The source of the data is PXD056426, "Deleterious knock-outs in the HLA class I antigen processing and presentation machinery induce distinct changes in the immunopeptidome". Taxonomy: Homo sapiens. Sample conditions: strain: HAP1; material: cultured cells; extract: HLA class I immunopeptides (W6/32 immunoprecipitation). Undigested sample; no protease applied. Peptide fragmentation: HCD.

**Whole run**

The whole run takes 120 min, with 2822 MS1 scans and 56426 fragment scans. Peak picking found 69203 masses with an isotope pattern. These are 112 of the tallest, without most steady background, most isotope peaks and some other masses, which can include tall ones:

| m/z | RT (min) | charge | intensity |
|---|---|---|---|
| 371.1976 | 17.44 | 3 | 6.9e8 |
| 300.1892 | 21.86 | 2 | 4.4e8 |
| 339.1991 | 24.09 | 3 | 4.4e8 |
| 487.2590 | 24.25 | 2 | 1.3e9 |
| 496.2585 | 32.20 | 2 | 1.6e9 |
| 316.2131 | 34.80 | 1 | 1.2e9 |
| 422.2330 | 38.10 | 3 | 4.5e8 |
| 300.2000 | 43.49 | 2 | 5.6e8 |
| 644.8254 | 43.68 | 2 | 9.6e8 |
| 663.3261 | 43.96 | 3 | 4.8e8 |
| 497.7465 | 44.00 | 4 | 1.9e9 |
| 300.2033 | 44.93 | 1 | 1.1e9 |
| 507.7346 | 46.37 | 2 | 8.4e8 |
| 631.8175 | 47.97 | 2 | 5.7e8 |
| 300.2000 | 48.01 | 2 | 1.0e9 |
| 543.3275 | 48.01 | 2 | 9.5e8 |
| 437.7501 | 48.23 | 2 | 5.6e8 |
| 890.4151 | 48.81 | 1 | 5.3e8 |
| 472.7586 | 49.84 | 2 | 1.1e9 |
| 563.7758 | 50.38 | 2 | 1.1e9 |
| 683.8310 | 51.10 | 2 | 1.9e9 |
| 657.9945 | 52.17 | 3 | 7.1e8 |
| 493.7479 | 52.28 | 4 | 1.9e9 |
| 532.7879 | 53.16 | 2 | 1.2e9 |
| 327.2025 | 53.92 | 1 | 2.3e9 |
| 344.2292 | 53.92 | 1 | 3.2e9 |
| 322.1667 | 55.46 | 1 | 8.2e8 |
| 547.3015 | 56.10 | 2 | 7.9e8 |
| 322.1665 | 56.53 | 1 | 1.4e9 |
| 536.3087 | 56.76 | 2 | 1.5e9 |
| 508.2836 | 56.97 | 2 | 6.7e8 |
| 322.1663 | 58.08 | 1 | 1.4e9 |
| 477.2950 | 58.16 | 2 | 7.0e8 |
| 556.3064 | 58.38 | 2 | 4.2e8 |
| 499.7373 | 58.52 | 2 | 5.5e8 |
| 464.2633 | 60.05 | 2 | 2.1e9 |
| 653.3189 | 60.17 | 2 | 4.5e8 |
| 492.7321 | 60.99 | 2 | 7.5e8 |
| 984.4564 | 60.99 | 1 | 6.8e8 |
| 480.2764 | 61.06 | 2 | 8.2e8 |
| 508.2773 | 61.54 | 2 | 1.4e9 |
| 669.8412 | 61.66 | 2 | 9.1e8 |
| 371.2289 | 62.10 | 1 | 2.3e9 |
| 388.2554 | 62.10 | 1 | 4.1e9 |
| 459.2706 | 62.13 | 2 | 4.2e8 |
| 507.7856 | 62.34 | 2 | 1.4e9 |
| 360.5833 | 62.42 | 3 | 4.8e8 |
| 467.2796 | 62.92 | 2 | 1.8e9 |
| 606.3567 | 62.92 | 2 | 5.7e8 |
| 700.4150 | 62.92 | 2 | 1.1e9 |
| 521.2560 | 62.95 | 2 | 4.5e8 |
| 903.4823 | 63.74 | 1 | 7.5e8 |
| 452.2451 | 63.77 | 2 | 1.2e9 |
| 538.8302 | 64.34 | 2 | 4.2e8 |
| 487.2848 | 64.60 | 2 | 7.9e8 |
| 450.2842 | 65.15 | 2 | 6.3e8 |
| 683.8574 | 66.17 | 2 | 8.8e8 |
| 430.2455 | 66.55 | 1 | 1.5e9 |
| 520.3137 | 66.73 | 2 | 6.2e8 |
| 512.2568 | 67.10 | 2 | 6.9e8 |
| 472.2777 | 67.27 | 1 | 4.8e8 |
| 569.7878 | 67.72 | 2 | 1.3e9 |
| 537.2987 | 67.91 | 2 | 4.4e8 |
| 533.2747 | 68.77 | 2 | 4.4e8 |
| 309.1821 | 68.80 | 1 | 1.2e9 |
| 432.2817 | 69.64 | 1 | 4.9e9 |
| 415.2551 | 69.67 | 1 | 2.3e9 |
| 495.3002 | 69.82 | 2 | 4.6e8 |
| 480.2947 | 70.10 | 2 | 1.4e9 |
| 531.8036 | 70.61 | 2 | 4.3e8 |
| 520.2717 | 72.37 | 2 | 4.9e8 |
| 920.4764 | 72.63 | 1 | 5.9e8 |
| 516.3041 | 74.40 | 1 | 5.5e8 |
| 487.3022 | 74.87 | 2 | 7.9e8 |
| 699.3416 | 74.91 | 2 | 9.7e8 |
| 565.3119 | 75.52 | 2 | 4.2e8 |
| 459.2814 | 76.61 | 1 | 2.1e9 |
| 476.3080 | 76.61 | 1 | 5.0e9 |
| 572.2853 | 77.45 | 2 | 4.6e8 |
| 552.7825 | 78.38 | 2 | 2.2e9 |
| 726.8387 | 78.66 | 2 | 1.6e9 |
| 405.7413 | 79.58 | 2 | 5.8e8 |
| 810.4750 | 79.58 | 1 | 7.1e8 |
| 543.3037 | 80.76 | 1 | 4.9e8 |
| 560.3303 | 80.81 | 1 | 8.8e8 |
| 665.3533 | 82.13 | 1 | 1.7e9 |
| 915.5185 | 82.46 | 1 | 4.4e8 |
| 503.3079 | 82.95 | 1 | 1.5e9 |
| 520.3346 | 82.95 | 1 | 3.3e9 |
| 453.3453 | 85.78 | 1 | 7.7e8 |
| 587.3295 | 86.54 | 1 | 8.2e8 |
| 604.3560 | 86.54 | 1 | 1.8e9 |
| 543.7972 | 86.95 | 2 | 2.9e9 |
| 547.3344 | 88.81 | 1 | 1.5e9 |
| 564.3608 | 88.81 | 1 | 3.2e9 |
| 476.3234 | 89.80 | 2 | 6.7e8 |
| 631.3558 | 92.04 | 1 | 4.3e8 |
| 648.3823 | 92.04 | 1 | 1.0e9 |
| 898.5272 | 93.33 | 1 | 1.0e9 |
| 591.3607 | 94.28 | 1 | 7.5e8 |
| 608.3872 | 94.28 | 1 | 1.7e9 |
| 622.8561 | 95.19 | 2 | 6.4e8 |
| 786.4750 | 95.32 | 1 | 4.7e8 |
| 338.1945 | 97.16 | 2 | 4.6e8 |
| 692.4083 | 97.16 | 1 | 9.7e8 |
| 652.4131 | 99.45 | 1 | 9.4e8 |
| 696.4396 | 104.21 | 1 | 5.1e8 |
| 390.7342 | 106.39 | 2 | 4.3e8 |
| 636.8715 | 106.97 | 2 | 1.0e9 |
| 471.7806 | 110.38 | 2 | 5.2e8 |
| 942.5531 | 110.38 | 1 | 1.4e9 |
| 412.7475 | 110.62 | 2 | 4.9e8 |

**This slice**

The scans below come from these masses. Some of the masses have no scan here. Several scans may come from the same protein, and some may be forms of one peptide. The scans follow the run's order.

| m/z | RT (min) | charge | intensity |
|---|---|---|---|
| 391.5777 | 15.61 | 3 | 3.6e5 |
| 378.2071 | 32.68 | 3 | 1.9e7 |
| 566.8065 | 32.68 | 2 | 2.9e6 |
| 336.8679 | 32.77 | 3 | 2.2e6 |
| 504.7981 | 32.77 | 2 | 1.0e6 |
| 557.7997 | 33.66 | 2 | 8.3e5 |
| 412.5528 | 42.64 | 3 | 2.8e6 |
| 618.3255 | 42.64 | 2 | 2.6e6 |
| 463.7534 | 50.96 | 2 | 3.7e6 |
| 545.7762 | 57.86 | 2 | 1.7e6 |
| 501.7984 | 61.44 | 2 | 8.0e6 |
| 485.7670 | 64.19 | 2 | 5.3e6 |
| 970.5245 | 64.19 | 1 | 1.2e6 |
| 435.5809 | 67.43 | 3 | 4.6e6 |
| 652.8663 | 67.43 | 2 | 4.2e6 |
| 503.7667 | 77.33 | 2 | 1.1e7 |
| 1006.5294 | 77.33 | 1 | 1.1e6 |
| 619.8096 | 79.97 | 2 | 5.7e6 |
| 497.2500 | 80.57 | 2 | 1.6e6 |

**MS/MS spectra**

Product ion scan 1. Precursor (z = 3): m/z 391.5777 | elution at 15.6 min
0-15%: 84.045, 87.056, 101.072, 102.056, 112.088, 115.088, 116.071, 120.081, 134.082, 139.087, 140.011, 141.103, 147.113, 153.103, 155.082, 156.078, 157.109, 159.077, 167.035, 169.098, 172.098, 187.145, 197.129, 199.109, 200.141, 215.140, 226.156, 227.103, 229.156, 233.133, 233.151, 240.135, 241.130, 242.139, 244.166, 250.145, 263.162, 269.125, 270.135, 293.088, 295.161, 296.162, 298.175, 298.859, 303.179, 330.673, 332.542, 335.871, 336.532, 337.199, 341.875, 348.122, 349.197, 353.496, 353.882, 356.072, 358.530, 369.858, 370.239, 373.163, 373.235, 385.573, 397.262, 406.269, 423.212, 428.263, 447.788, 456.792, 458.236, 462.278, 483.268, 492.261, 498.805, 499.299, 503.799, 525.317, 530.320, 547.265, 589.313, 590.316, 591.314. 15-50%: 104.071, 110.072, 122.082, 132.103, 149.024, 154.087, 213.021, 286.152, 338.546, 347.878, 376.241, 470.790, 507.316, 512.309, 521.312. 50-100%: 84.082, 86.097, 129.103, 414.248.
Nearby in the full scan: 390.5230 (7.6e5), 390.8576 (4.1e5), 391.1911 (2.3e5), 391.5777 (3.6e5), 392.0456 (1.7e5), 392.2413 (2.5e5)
Top hit: REKRKLETL
Match probability: 0.90
Annotation:
| m/z | ion |
|---|---|
| 86.097 | imm(L/I) |
| 84.082 | imm(K-NH3) |
| 414.248 | b_3+ |
| 132.103 | y_1+ |
| 512.309 | b_8-H2O++ |
| 470.790 | b_7++ |
| 286.152 | b_2+ |
| 521.312 | b_8++ |
| 385.573 | p-H2O+++ |
| 84.045 | imm(E-H2O) |
| 233.151 | y_2+ |
| 112.088 | imm(R-NH3) |
| 102.056 | imm(E) |
| 215.140 | y_2-H2O+ |
| 397.262 | b_6-H2O++ |
| 269.125 | b_2-NH3+ |
| 406.269 | b_6++ |
| 462.278 | b_7-NH3++ |

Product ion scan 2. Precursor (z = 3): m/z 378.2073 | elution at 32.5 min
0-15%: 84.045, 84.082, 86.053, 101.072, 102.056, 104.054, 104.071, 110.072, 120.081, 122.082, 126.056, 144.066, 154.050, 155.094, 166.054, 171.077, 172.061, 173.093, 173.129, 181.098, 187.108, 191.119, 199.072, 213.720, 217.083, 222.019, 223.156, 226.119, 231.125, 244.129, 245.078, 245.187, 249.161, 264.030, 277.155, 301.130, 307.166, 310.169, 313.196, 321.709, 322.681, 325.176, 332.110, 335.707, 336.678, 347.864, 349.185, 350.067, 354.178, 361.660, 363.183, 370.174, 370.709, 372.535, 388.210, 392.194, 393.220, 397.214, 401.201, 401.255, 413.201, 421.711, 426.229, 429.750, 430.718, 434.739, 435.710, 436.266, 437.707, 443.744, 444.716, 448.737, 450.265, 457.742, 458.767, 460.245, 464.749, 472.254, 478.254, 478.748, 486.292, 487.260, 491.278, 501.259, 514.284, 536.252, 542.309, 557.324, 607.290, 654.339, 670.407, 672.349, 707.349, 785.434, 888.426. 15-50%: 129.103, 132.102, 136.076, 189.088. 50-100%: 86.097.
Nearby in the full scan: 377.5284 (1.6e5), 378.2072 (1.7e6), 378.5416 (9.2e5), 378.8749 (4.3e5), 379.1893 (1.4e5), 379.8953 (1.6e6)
Top hit: SEDKKHYIL
Match probability: 0.95
Annotation:
| m/z | ion |
|---|---|
| 86.097 | imm(L/I) |
| 132.102 | y_1+ |
| 189.088 | a_2+ |
| 136.076 | imm(Y) |
| 217.083 | b_2+ |
| 110.072 | imm(H) |
| 84.082 | imm(K-NH3) |
| 444.716 | b_7++ |
| 249.161 | internal-YI-CO |
| 354.178 | b_6-H2O++ |
| 102.056 | imm(E) |
| 84.045 | imm(E-H2O) |
| 245.187 | y_2+ |
| 501.259 | b_8++ |
| 458.767 | y_7++ |
| 332.110 | b_3+ |
| 435.710 | b_7-H2O++ |
| 514.284 | y_8-H2O++ |
| 707.349 | b_6-H2O+ |
| 301.130 | internal-HY |
| 277.155 | internal-YI |
| 401.255 | y_6++ |
| 244.129 | internal-DK |
| 363.183 | b_6++ |
| 888.426 | b_7+ |
| 557.324 | internal-KKHY |
| 542.309 | internal-KHYI |
| 199.072 | b_2-H2O+ |
| 245.078 | internal-ED |

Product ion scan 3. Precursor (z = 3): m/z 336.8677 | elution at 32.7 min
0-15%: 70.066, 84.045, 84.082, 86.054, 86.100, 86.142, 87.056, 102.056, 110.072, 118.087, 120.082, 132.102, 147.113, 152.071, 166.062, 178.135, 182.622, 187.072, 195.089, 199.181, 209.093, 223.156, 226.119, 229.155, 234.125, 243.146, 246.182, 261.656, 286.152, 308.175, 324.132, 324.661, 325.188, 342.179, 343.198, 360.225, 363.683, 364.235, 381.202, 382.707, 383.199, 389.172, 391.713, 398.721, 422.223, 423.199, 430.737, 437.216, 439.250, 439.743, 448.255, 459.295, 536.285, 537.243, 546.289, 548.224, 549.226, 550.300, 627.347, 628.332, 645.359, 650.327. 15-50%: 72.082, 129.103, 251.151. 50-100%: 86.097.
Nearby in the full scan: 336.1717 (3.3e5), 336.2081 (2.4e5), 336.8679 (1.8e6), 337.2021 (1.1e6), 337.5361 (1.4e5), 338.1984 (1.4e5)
Top hit: ILHGEVNKV
Match probability: 0.99
Annotation:
| m/z | ion |
|---|---|
| 86.097 | imm(L/I) |
| 72.082 | imm(V) |
| 251.151 | internal-LH |
| 391.713 | y_7++ |
| 110.072 | imm(H) |
| 84.082 | imm(K-NH3) |
| 118.087 | y_1+ |
| 448.255 | y_8++ |
| 383.199 | y_7-NH3++ |
| 645.359 | y_6+ |
| 246.182 | y_2+ |
| 223.156 | internal-LH-CO |
| 243.146 | internal-NK |
| 360.225 | y_3+ |
| 437.216 | internal-LHGE |
| 628.332 | y_6-NH3+ |
| 423.199 | internal-HGEV |
| 195.089 | internal-HG |
| 187.072 | internal-GE |
| 324.132 | internal-HGE |
| 439.743 | y_8-NH3++ |
| 84.045 | imm(E-H2O) |
| 325.188 | b_6++ |
| 102.056 | imm(E) |
| 87.056 | imm(N) |
| 343.198 | y_3-NH3+ |
| 382.707 | y_7-H2O++ |
| 308.175 | internal-LHG |
| 199.181 | a_2+ |
| 459.295 | y_4+ |
| 550.300 | b_5+ |
| 439.250 | y_8-H2O++ |
| 627.347 | y_6-H2O+ |
| 364.235 | b_3+ |
| 229.155 | y_2-NH3+ |
| 182.622 | b_3++ |

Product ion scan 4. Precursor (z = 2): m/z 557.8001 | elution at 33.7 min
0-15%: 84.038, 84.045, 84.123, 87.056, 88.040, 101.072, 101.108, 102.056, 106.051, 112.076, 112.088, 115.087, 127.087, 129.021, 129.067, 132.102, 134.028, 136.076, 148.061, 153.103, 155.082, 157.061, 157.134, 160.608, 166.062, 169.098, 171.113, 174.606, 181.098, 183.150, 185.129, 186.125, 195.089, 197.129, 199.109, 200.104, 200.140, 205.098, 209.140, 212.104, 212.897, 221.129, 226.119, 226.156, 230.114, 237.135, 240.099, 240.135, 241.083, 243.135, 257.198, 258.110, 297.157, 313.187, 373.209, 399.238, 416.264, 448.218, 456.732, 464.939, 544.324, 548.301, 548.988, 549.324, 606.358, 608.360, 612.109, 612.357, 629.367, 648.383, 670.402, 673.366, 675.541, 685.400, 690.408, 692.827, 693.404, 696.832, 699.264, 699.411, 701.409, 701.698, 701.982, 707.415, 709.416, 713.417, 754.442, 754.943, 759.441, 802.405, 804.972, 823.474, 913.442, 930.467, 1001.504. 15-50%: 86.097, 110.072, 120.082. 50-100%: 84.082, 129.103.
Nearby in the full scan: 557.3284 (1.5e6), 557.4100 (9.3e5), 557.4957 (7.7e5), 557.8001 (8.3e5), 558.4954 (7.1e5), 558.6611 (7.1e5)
Top hit: LAQEEQRQL
Match probability: 0.99
Annotation:
| m/z | ion |
|---|---|
| 86.097 | imm(L/I) |
| 101.072 | imm(Q) |
| 157.134 | a_2+ |
| 456.732 | y_7-H2O++ |
| 84.045 | imm(E-H2O) |
| 802.405 | y_6+ |
| 185.129 | b_2+ |
| 673.366 | y_5+ |
| 544.324 | y_4+ |
| 930.467 | y_7+ |
| 102.056 | imm(E) |
| 416.264 | y_3+ |
| 1001.504 | y_8+ |
| 913.442 | y_7-NH3+ |
| 112.088 | imm(R-NH3) |
| 243.135 | y_2-NH3+ |
| 313.187 | b_3+ |
| 132.102 | y_1+ |
| 399.238 | y_3-NH3+ |

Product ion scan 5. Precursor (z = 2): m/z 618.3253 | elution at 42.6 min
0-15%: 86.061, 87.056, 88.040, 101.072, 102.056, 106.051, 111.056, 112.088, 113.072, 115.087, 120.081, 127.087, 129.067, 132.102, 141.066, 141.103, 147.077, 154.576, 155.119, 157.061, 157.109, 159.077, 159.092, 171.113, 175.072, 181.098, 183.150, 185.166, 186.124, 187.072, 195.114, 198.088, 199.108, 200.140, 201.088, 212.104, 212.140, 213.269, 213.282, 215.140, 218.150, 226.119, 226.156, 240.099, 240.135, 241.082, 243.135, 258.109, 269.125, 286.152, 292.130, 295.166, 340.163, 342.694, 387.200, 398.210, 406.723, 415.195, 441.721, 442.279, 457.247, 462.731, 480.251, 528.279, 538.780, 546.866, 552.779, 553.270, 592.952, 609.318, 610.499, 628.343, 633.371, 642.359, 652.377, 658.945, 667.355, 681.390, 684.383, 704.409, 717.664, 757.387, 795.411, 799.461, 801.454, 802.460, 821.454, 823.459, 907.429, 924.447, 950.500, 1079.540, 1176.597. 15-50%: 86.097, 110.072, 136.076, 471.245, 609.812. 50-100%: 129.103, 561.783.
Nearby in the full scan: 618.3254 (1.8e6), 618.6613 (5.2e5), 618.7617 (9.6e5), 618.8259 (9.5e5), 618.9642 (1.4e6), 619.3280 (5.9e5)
Top hit: REEIRQEYL
Match probability: 0.99
Annotation:
| m/z | ion |
|---|---|
| 609.812 | p-NH3++ |
| 136.076 | imm(Y) |
| 86.097 | imm(L/I) |
| 471.245 | b_7++ |
| 102.056 | imm(E) |
| 415.195 | b_3+ |
| 132.102 | y_1+ |
| 821.454 | y_6+ |
| 295.166 | y_2+ |
| 342.694 | b_5++ |
| 112.088 | imm(R-NH3) |
| 101.072 | imm(Q) |
| 795.411 | b_6-NH3+ |
| 286.152 | b_2+ |
| 950.500 | y_7+ |
| 667.355 | b_5-NH3+ |
| 1079.540 | y_8+ |
| 684.383 | b_5+ |
| 462.731 | b_7-NH3++ |
| 552.779 | b_8++ |
| 269.125 | b_2-NH3+ |
| 398.210 | b_6-NH3++ |
| 528.279 | b_4+ |
| 406.723 | b_6++ |
| 609.318 | p-H2O++ |
| 387.200 | a_3+ |

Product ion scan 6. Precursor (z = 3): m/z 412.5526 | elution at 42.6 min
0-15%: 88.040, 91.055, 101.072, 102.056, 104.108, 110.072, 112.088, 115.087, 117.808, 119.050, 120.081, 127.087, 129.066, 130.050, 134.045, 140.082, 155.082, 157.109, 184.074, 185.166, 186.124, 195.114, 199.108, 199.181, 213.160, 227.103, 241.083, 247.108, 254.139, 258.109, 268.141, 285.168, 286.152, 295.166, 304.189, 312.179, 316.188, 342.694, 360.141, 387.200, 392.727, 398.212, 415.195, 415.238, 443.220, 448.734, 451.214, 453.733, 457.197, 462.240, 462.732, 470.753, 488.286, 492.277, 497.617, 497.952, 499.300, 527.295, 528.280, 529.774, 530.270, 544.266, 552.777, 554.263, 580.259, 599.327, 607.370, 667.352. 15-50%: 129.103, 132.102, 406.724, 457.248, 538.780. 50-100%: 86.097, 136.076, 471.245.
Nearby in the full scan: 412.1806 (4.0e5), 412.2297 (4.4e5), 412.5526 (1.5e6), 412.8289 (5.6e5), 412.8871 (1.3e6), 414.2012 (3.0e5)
The same neutral mass as scan 5, in a different charge state and at about the same time. Recurring here: scan 5's b_3+, b_4+, b_5++, b_6++, b_7++, b_8++, y_1+ and y_2+.
Top hit: REEIRQEYL
Match probability: 0.99
Annotation:
| m/z | ion |
|---|---|
| 471.245 | b_7++ |
| 86.097 | imm(L/I) |
| 136.076 | imm(Y) |
| 132.102 | y_1+ |
| 406.724 | b_6++ |
| 552.777 | b_8++ |
| 342.694 | b_5++ |
| 102.056 | imm(E) |
| 415.195 | b_3+ |
| 462.732 | b_7-NH3++ |
| 286.152 | b_2+ |
| 101.072 | imm(Q) |
| 112.088 | imm(R-NH3) |
| 268.141 | b_2-H2O+ |
| 295.166 | y_2+ |
| 528.280 | b_4+ |
| 462.240 | b_7-H2O++ |
| 527.295 | internal-EIRQ |
| 667.352 | b_5-NH3+ |
| 398.212 | b_6-NH3++ |
| 258.109 | internal-QE |
| 387.200 | a_3+ |
| 285.168 | internal-RQ |
| 544.266 | b_8-NH3++ |

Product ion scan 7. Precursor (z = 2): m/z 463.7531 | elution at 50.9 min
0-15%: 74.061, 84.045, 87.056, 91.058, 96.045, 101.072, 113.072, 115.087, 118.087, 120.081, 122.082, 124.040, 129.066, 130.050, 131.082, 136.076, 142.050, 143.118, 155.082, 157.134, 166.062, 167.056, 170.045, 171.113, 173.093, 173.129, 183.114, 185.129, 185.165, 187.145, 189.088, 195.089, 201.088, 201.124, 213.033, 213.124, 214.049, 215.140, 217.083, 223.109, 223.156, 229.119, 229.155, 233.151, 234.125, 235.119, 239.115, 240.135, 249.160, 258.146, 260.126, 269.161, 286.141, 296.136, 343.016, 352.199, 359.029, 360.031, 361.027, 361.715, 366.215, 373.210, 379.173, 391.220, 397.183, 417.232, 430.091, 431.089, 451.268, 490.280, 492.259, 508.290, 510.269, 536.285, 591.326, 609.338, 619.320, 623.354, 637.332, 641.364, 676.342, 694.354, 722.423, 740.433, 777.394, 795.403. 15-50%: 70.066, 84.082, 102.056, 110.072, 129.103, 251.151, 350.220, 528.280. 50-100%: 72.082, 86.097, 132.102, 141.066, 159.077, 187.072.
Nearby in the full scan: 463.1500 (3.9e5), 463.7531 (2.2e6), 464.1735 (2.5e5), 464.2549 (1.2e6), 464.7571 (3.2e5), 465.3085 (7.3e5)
Top hit: GEVIHTGTL
Match probability: 0.99
Annotation:
| m/z | ion |
|---|---|
| 86.097 | imm(L/I) |
| 159.077 | a_2+ |
| 187.072 | b_2+ |
| 72.082 | imm(V) |
| 132.102 | y_1+ |
| 110.072 | imm(H) |
| 528.280 | y_5+ |
| 350.220 | internal-VIH |
| 251.151 | internal-IH |
| 102.056 | imm(E) |
| 740.433 | y_7+ |
| 510.269 | y_5-H2O+ |
| 239.115 | internal-HT |
| 84.045 | imm(E-H2O) |
| 74.061 | imm(T) |
| 286.141 | b_3+ |
| 641.364 | y_6+ |
| 233.151 | y_2+ |
| 201.124 | internal-EV-CO |
| 451.268 | internal-VIHT |
| 373.210 | y_4-H2O+ |
| 722.423 | y_7-H2O+ |
| 609.338 | a_6+ |
| 508.290 | a_5+ |
| 215.140 | y_2-H2O+ |
| 623.354 | y_6-H2O+ |
| 352.199 | internal-IHT |
| 536.285 | b_5+ |
| 229.119 | internal-EV |
| 397.183 | internal-HTGT |
| 260.126 | internal-TGT |
| 296.136 | internal-HTG |
| 777.394 | b_8-H2O+ |
| 361.715 | y_7-H2O++ |
| 391.220 | y_4+ |
| 694.354 | b_7+ |
| 258.146 | a_3+ |
| 795.403 | b_8+ |
| 637.332 | b_6+ |
| 223.156 | internal-IH-CO |
| 676.342 | b_7-H2O+ |
| 619.320 | b_6-H2O+ |

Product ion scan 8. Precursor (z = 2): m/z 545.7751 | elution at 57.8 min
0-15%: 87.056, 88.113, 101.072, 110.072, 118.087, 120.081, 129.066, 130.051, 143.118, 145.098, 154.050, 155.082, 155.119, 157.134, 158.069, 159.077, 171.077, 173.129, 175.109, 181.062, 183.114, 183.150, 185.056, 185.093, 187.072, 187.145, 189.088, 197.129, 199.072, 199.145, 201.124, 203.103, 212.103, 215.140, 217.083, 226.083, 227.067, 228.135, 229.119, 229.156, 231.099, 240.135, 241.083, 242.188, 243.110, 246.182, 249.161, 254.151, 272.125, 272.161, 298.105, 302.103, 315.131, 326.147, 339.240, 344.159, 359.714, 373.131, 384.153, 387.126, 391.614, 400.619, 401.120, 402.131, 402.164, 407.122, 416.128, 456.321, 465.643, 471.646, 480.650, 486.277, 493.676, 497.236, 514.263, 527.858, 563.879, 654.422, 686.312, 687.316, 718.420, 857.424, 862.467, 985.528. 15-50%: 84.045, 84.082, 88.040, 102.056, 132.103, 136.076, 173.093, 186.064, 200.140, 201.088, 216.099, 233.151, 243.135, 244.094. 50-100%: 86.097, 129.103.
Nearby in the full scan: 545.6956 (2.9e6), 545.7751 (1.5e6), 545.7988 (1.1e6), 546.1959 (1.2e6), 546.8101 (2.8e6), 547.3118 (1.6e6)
Top hit: no peptide assigned

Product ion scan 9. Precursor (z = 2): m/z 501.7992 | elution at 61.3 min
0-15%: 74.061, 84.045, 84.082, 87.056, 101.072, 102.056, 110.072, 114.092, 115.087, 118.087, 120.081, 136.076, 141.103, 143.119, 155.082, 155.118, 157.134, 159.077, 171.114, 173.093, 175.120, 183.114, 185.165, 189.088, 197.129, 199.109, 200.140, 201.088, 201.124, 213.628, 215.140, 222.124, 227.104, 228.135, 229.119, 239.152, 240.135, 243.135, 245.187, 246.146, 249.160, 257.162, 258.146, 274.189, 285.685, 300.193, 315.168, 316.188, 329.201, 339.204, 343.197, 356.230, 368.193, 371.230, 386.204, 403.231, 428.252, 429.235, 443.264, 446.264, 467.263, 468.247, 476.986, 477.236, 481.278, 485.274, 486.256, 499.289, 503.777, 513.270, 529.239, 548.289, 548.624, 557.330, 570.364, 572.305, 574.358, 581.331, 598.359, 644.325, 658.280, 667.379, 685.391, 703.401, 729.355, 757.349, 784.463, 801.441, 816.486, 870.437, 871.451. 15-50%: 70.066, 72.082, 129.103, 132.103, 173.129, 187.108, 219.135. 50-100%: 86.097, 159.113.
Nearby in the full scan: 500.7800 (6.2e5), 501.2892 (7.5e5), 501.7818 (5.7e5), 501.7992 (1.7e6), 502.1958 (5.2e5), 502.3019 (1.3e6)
Top hit: SVLEKQVSL
Match probability: 0.99
Annotation:
| m/z | ion |
|---|---|
| 159.113 | a_2+ |
| 86.097 | imm(L/I) |
| 187.108 | b_2+ |
| 132.103 | y_1+ |
| 72.082 | imm(V) |
| 219.135 | y_2+ |
| 84.082 | imm(K-NH3) |
| 201.124 | y_2-H2O+ |
| 101.072 | imm(Q) |
| 685.391 | b_6+ |
| 499.289 | internal-LEKQ |
| 574.358 | y_5+ |
| 816.486 | y_7+ |
| 228.135 | internal-QV |
| 84.045 | imm(E-H2O) |
| 243.135 | internal-LE |
| 240.135 | internal-EK-H2O |
| 215.140 | internal-LE-CO |
| 102.056 | imm(E) |
| 356.230 | internal-KQV |
| 703.401 | y_6+ |
| 114.092 | y_1-H2O+ |
| 485.274 | internal-EKQV |
| 258.146 | internal-EK |
| 667.379 | b_6-H2O+ |
| 371.230 | internal-LEK |
| 386.204 | internal-EKQ |
| 300.193 | b_3+ |
| 428.252 | y_4-H2O+ |
| 784.463 | b_7+ |
| 200.140 | internal-QV-CO |
| 443.264 | internal-KQVS |
| 257.162 | internal-KQ |
| 429.235 | b_4+ |
| 446.264 | y_4+ |
| 343.197 | b_6++ |
| 557.330 | b_5+ |
| 368.193 | internal-EKQ-H2O |
| 315.168 | internal-QVS |

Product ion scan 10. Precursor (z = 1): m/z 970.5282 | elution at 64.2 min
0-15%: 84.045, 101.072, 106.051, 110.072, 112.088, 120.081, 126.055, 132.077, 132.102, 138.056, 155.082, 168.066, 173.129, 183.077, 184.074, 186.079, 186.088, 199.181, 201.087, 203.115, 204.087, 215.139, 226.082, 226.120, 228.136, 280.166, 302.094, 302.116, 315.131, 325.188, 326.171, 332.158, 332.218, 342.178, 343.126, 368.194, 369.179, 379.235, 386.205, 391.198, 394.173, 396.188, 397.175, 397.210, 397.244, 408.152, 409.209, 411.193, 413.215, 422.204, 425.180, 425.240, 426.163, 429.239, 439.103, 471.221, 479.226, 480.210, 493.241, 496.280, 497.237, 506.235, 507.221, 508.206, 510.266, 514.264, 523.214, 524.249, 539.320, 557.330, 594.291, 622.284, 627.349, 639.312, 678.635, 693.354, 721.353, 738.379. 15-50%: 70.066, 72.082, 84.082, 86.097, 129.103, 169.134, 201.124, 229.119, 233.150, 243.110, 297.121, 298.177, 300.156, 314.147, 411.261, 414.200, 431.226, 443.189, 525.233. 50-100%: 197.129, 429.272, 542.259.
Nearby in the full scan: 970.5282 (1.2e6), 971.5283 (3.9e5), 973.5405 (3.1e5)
Top hit: VEANQPVTI
Match probability: 0.99
Annotation:
| m/z | ion |
|---|---|
| 429.272 | y_4+ |
| 197.129 | internal-PV |
| 542.259 | b_5+ |
| 233.150 | y_2+ |
| 229.119 | b_2+ |
| 314.147 | internal-ANQ |
| 243.110 | internal-NQ |
| 70.066 | imm(P) |
| 525.233 | b_5-NH3+ |
| 298.177 | internal-PVT |
| 169.134 | internal-PV-CO |
| 414.200 | b_4+ |
| 300.156 | b_3+ |
| 443.189 | internal-EANQ |
| 86.097 | imm(L/I) |
| 297.121 | internal-EAN-H2O |
| 201.124 | a_2+ |
| 411.261 | y_4-H2O+ |
| 72.082 | imm(V) |
| 101.072 | imm(Q) |
| 539.320 | y_5-H2O+ |
| 186.088 | internal-AN |
| 280.166 | internal-PVT-H2O |
| 524.249 | b_5-H2O+ |
| 622.284 | b_6-NH3+ |
| 325.188 | internal-QPV |
| 639.312 | b_6+ |
| 315.131 | internal-EAN |
| 84.045 | imm(E-H2O) |
| 738.379 | b_7+ |
| 721.353 | b_7-NH3+ |
| 396.188 | b_4-H2O+ |
| 557.330 | y_5+ |
| 215.139 | y_2-H2O+ |
| 226.120 | internal-QP |
| 183.077 | internal-EA-H2O |
| 397.175 | b_4-NH3+ |
| 514.264 | a_5+ |
| 386.205 | a_4+ |
| 132.102 | y_1+ |
| 332.218 | y_3+ |
| 201.087 | internal-EA |

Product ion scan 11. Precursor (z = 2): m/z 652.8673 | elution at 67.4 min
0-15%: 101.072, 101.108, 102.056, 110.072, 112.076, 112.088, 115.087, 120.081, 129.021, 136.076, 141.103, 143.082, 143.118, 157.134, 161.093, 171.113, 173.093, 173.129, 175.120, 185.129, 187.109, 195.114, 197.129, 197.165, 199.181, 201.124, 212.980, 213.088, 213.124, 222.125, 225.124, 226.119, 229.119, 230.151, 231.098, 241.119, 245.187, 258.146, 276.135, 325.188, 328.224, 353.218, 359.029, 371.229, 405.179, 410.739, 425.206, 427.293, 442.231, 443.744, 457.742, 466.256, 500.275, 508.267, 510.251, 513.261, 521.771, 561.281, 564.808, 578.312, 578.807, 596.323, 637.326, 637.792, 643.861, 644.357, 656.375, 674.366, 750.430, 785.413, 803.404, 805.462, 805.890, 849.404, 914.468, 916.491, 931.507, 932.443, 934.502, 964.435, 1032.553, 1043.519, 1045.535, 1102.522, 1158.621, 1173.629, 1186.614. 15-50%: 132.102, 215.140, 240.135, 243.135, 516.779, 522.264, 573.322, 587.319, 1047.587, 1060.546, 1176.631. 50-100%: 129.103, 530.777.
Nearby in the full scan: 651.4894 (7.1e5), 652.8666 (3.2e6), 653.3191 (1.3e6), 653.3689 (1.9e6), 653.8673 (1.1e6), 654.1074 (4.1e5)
Top hit: KEIERFQEIL
Match probability: 0.99
Annotation:
| m/z | ion |
|---|---|
| 530.777 | b_8++ |
| 587.319 | b_9++ |
| 1060.546 | b_8+ |
| 243.135 | internal-EI |
| 1176.631 | y_9+ |
| 1047.587 | y_8+ |
| 215.140 | internal-EI-CO |
| 240.135 | b_2-H2O+ |
| 522.264 | b_8-NH3++ |
| 132.102 | y_1+ |
| 245.187 | y_2+ |
| 120.081 | imm(F) |
| 934.502 | y_7+ |
| 102.056 | imm(E) |
| 644.357 | p-NH3++ |
| 466.256 | b_7++ |
| 1043.519 | b_8-NH3+ |
| 578.807 | b_9-NH3++ |
| 101.108 | a_1+ |
| 258.146 | b_2+ |
| 457.742 | b_7-NH3++ |
| 931.507 | b_7+ |
| 241.119 | b_2-NH3+ |
| 805.462 | y_6+ |
| 371.229 | b_3+ |
| 578.312 | b_9-H2O++ |
| 1158.621 | y_9-H2O+ |
| 101.072 | imm(Q) |
| 521.771 | b_8-H2O++ |
| 1032.553 | a_8+ |
| 916.491 | y_7-H2O+ |
| 656.375 | b_5+ |
| 1173.629 | b_9+ |
| 643.861 | p-H2O++ |
| 112.088 | imm(R-NH3) |
| 405.179 | internal-FQE |
| 230.151 | a_2+ |
| 353.218 | b_3-H2O+ |
| 276.135 | internal-FQ |
| 561.281 | internal-ERFQ |
| 225.124 | internal-EI-H2O |
| 500.275 | b_4+ |
| 914.468 | b_7-NH3+ |

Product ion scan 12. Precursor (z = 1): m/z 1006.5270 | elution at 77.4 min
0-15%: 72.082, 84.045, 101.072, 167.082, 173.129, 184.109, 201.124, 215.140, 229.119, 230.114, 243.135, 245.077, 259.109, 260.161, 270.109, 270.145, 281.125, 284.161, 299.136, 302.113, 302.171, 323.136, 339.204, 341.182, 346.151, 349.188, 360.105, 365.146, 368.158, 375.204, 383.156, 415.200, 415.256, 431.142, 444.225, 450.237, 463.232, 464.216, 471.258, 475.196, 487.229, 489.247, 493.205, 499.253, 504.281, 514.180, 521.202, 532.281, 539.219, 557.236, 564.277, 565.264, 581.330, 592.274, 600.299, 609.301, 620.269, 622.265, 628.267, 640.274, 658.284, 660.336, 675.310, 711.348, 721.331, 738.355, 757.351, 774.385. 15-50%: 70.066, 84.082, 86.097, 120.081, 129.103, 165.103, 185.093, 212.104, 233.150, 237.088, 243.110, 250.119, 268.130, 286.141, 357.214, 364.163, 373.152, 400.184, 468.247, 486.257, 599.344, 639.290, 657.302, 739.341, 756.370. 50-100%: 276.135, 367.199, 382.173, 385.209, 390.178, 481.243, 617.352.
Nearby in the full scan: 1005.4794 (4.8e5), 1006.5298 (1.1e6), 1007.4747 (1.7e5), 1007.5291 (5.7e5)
Top hit: FQNPSTVTL
Match probability: 0.99
Annotation:
| m/z | ion |
|---|---|
| 276.135 | b_2+ |
| 617.352 | y_6+ |
| 390.178 | b_3+ |
| 385.209 | internal-PSTV |
| 268.130 | internal-PST-H2O |
| 120.081 | imm(F) |
| 70.066 | imm(P) |
| 286.141 | internal-PST |
| 486.257 | internal-PSTVT |
| 233.150 | y_2+ |
| 756.370 | b_7-H2O+ |
| 86.097 | imm(L/I) |
| 400.184 | internal-NPST |
| 657.302 | b_6-H2O+ |
| 599.344 | y_6-H2O+ |
| 281.125 | internal-NPS-H2O |
| 774.385 | b_7+ |
| 757.351 | b_7-NH3+ |
| 299.136 | internal-NPS |
| 101.072 | imm(Q) |
| 557.236 | b_5-NH3+ |
| 415.256 | y_4-H2O+ |
| 658.284 | b_6-NH3+ |
| 215.140 | y_2-H2O+ |
| 675.310 | b_6+ |
| 84.045 | imm(Q-NH3) |
| 284.161 | internal-TVT-H2O |
| 487.229 | b_4+ |
| 302.171 | internal-TVT |
| 72.082 | imm(V) |

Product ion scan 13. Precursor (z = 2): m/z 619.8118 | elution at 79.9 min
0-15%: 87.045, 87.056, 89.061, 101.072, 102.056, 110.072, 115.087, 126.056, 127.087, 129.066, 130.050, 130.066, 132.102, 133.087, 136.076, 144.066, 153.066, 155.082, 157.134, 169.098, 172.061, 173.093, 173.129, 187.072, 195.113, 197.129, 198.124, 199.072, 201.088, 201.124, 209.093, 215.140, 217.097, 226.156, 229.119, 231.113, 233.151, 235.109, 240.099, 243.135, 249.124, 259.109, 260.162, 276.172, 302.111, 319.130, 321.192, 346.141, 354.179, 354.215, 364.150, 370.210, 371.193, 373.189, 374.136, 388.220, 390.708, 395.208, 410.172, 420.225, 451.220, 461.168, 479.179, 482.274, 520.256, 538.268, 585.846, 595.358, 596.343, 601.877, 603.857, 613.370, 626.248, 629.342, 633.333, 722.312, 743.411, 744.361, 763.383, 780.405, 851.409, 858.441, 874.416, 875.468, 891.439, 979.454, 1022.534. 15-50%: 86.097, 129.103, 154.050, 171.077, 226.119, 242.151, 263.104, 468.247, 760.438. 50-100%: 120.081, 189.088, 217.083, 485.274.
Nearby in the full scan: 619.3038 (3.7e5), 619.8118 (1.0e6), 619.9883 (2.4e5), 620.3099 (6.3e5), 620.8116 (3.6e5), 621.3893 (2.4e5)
Top hit: SEFDFKPQQL
Match probability: 0.99
Annotation:
| m/z | ion |
|---|---|
| 189.088 | a_2+ |
| 217.083 | b_2+ |
| 120.081 | imm(F) |
| 485.274 | y_4+ |
| 86.097 | imm(L/I) |
| 468.247 | y_4-NH3+ |
| 226.119 | internal-PQ |
| 263.104 | internal-FD |
| 760.438 | y_6+ |
| 242.151 | y_2-H2O+ |
| 132.102 | y_1+ |
| 260.162 | y_2+ |
| 354.179 | internal-PQQ |
| 875.468 | y_7+ |
| 243.135 | y_2-NH3+ |
| 613.370 | y_5+ |
| 1022.534 | y_8+ |
| 235.109 | internal-FD-CO |
| 276.172 | internal-FK |
| 101.072 | imm(Q) |
| 410.172 | internal-FDF |
| 102.056 | imm(E) |
| 479.179 | b_4+ |
| 743.411 | y_6-NH3+ |
| 858.441 | y_7-NH3+ |
| 226.156 | internal-KP |
| 364.150 | b_3+ |
| 482.274 | internal-KPQQ |
| 461.168 | b_4-H2O+ |
| 199.072 | b_2-H2O+ |
| 596.343 | y_5-NH3+ |
| 371.193 | y_3-NH3+ |
| 538.268 | internal-FDFK |
| 354.215 | internal-KPQ |
| 979.454 | b_8+ |
| 370.210 | y_3-H2O+ |
| 626.248 | b_5+ |
| 198.124 | internal-PQ-CO |
| 346.141 | b_3-H2O+ |
| 388.220 | y_3+ |

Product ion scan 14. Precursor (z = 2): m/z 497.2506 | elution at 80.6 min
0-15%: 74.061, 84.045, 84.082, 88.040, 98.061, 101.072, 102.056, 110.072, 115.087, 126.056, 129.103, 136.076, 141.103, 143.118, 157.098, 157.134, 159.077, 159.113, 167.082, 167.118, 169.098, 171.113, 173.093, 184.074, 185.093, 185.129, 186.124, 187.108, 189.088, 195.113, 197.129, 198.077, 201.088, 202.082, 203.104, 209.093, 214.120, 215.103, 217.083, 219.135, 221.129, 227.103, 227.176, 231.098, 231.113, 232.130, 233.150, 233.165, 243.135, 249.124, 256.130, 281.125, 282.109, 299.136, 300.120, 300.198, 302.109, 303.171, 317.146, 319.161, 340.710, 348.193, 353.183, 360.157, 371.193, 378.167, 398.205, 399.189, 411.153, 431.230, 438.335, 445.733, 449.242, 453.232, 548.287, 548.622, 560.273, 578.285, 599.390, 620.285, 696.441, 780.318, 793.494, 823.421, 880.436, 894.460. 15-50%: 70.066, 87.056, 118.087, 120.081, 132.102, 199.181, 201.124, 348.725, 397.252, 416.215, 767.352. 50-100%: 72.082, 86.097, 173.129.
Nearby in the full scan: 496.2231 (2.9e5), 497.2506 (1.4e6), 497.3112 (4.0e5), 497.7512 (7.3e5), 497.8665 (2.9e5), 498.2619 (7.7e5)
Top hit: SLFTEPSNV
Match probability: 0.99
Annotation:
| m/z | ion |
|---|---|
| 173.129 | a_2+ |
| 86.097 | imm(L/I) |
| 72.082 | imm(V) |
| 70.066 | imm(P) |
| 120.081 | imm(F) |
| 201.124 | b_2+ |
| 416.215 | y_4+ |
| 118.087 | y_1+ |
| 87.056 | imm(N) |
| 232.130 | y_2+ |
| 231.113 | internal-FT-H2O |
| 184.074 | internal-SN-H2O |
| 299.136 | internal-PSN |
| 215.103 | y_2-NH3+ |
| 185.093 | internal-PS |
| 399.189 | y_4-NH3+ |
| 102.056 | imm(E) |
| 560.273 | b_5-H2O+ |
| 74.061 | imm(T) |
| 249.124 | internal-FT |
| 84.045 | imm(E-H2O) |
| 360.157 | internal-FTE-H2O |
| 281.125 | internal-PSN-H2O |
| 348.193 | b_3+ |
| 378.167 | internal-FTE |
| 431.230 | b_4-H2O+ |
| 449.242 | b_4+ |
| 202.082 | internal-SN |
| 167.082 | internal-PS-H2O |
| 319.161 | y_3+ |
| 398.205 | y_4-H2O+ |
| 231.098 | internal-TE |
| 157.098 | internal-PS-CO |
| 578.285 | b_5+ |
| 221.129 | internal-FT-CO |
| 227.103 | internal-EP |
| 209.093 | internal-EP-H2O |
| 203.104 | internal-TE-CO |
| 214.120 | y_2-H2O+ |

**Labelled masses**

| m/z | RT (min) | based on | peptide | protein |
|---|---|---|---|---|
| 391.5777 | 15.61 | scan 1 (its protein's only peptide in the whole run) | REKRKLETL | CCNT2 (rests on one peptide) |
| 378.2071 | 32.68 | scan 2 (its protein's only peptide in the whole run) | SEDKKHYIL | ACAD9 (rests on one peptide) |
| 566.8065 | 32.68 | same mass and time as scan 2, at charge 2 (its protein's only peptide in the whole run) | SEDKKHYIL | ACAD9 (rests on one peptide) |
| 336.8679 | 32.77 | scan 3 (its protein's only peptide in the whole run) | ILHGEVNKV | NUP62CL (rests on one peptide) |
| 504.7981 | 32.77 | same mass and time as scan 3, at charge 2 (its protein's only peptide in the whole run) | ILHGEVNKV | NUP62CL (rests on one peptide) |
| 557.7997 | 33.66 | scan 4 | LAQEEQRQL | TRIM58 |
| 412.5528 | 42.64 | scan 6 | REEIRQEYL | KIF18A |
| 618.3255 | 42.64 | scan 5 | REEIRQEYL | KIF18A |
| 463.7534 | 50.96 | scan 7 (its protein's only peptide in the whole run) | GEVIHTGTL | ZNF816 (rests on one peptide) |
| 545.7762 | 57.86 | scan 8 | unknown | - |
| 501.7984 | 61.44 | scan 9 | SVLEKQVSL | CEP57 |
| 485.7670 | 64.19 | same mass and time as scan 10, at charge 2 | VEANQPVTI | APP |
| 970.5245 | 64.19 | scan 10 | VEANQPVTI | APP |
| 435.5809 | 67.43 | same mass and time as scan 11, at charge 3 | KEIERFQEIL | KIF18A |
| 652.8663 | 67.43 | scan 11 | KEIERFQEIL | KIF18A |
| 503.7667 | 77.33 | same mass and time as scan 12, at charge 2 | FQNPSTVTL | KIF18A |
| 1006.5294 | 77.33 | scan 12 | FQNPSTVTL | KIF18A |
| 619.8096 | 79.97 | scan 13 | SEFDFKPQQL | UBE4A |
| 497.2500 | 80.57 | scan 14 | SLFTEPSNV | TEX15 |

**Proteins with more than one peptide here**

- Scans 5, 6, 11 and 12: 3 peptides of Kinesin-like protein KIF18A (KIF18A, Q8NI77). These scans cover residues 417-426, 433-441 and 714-722 of its 898 residues.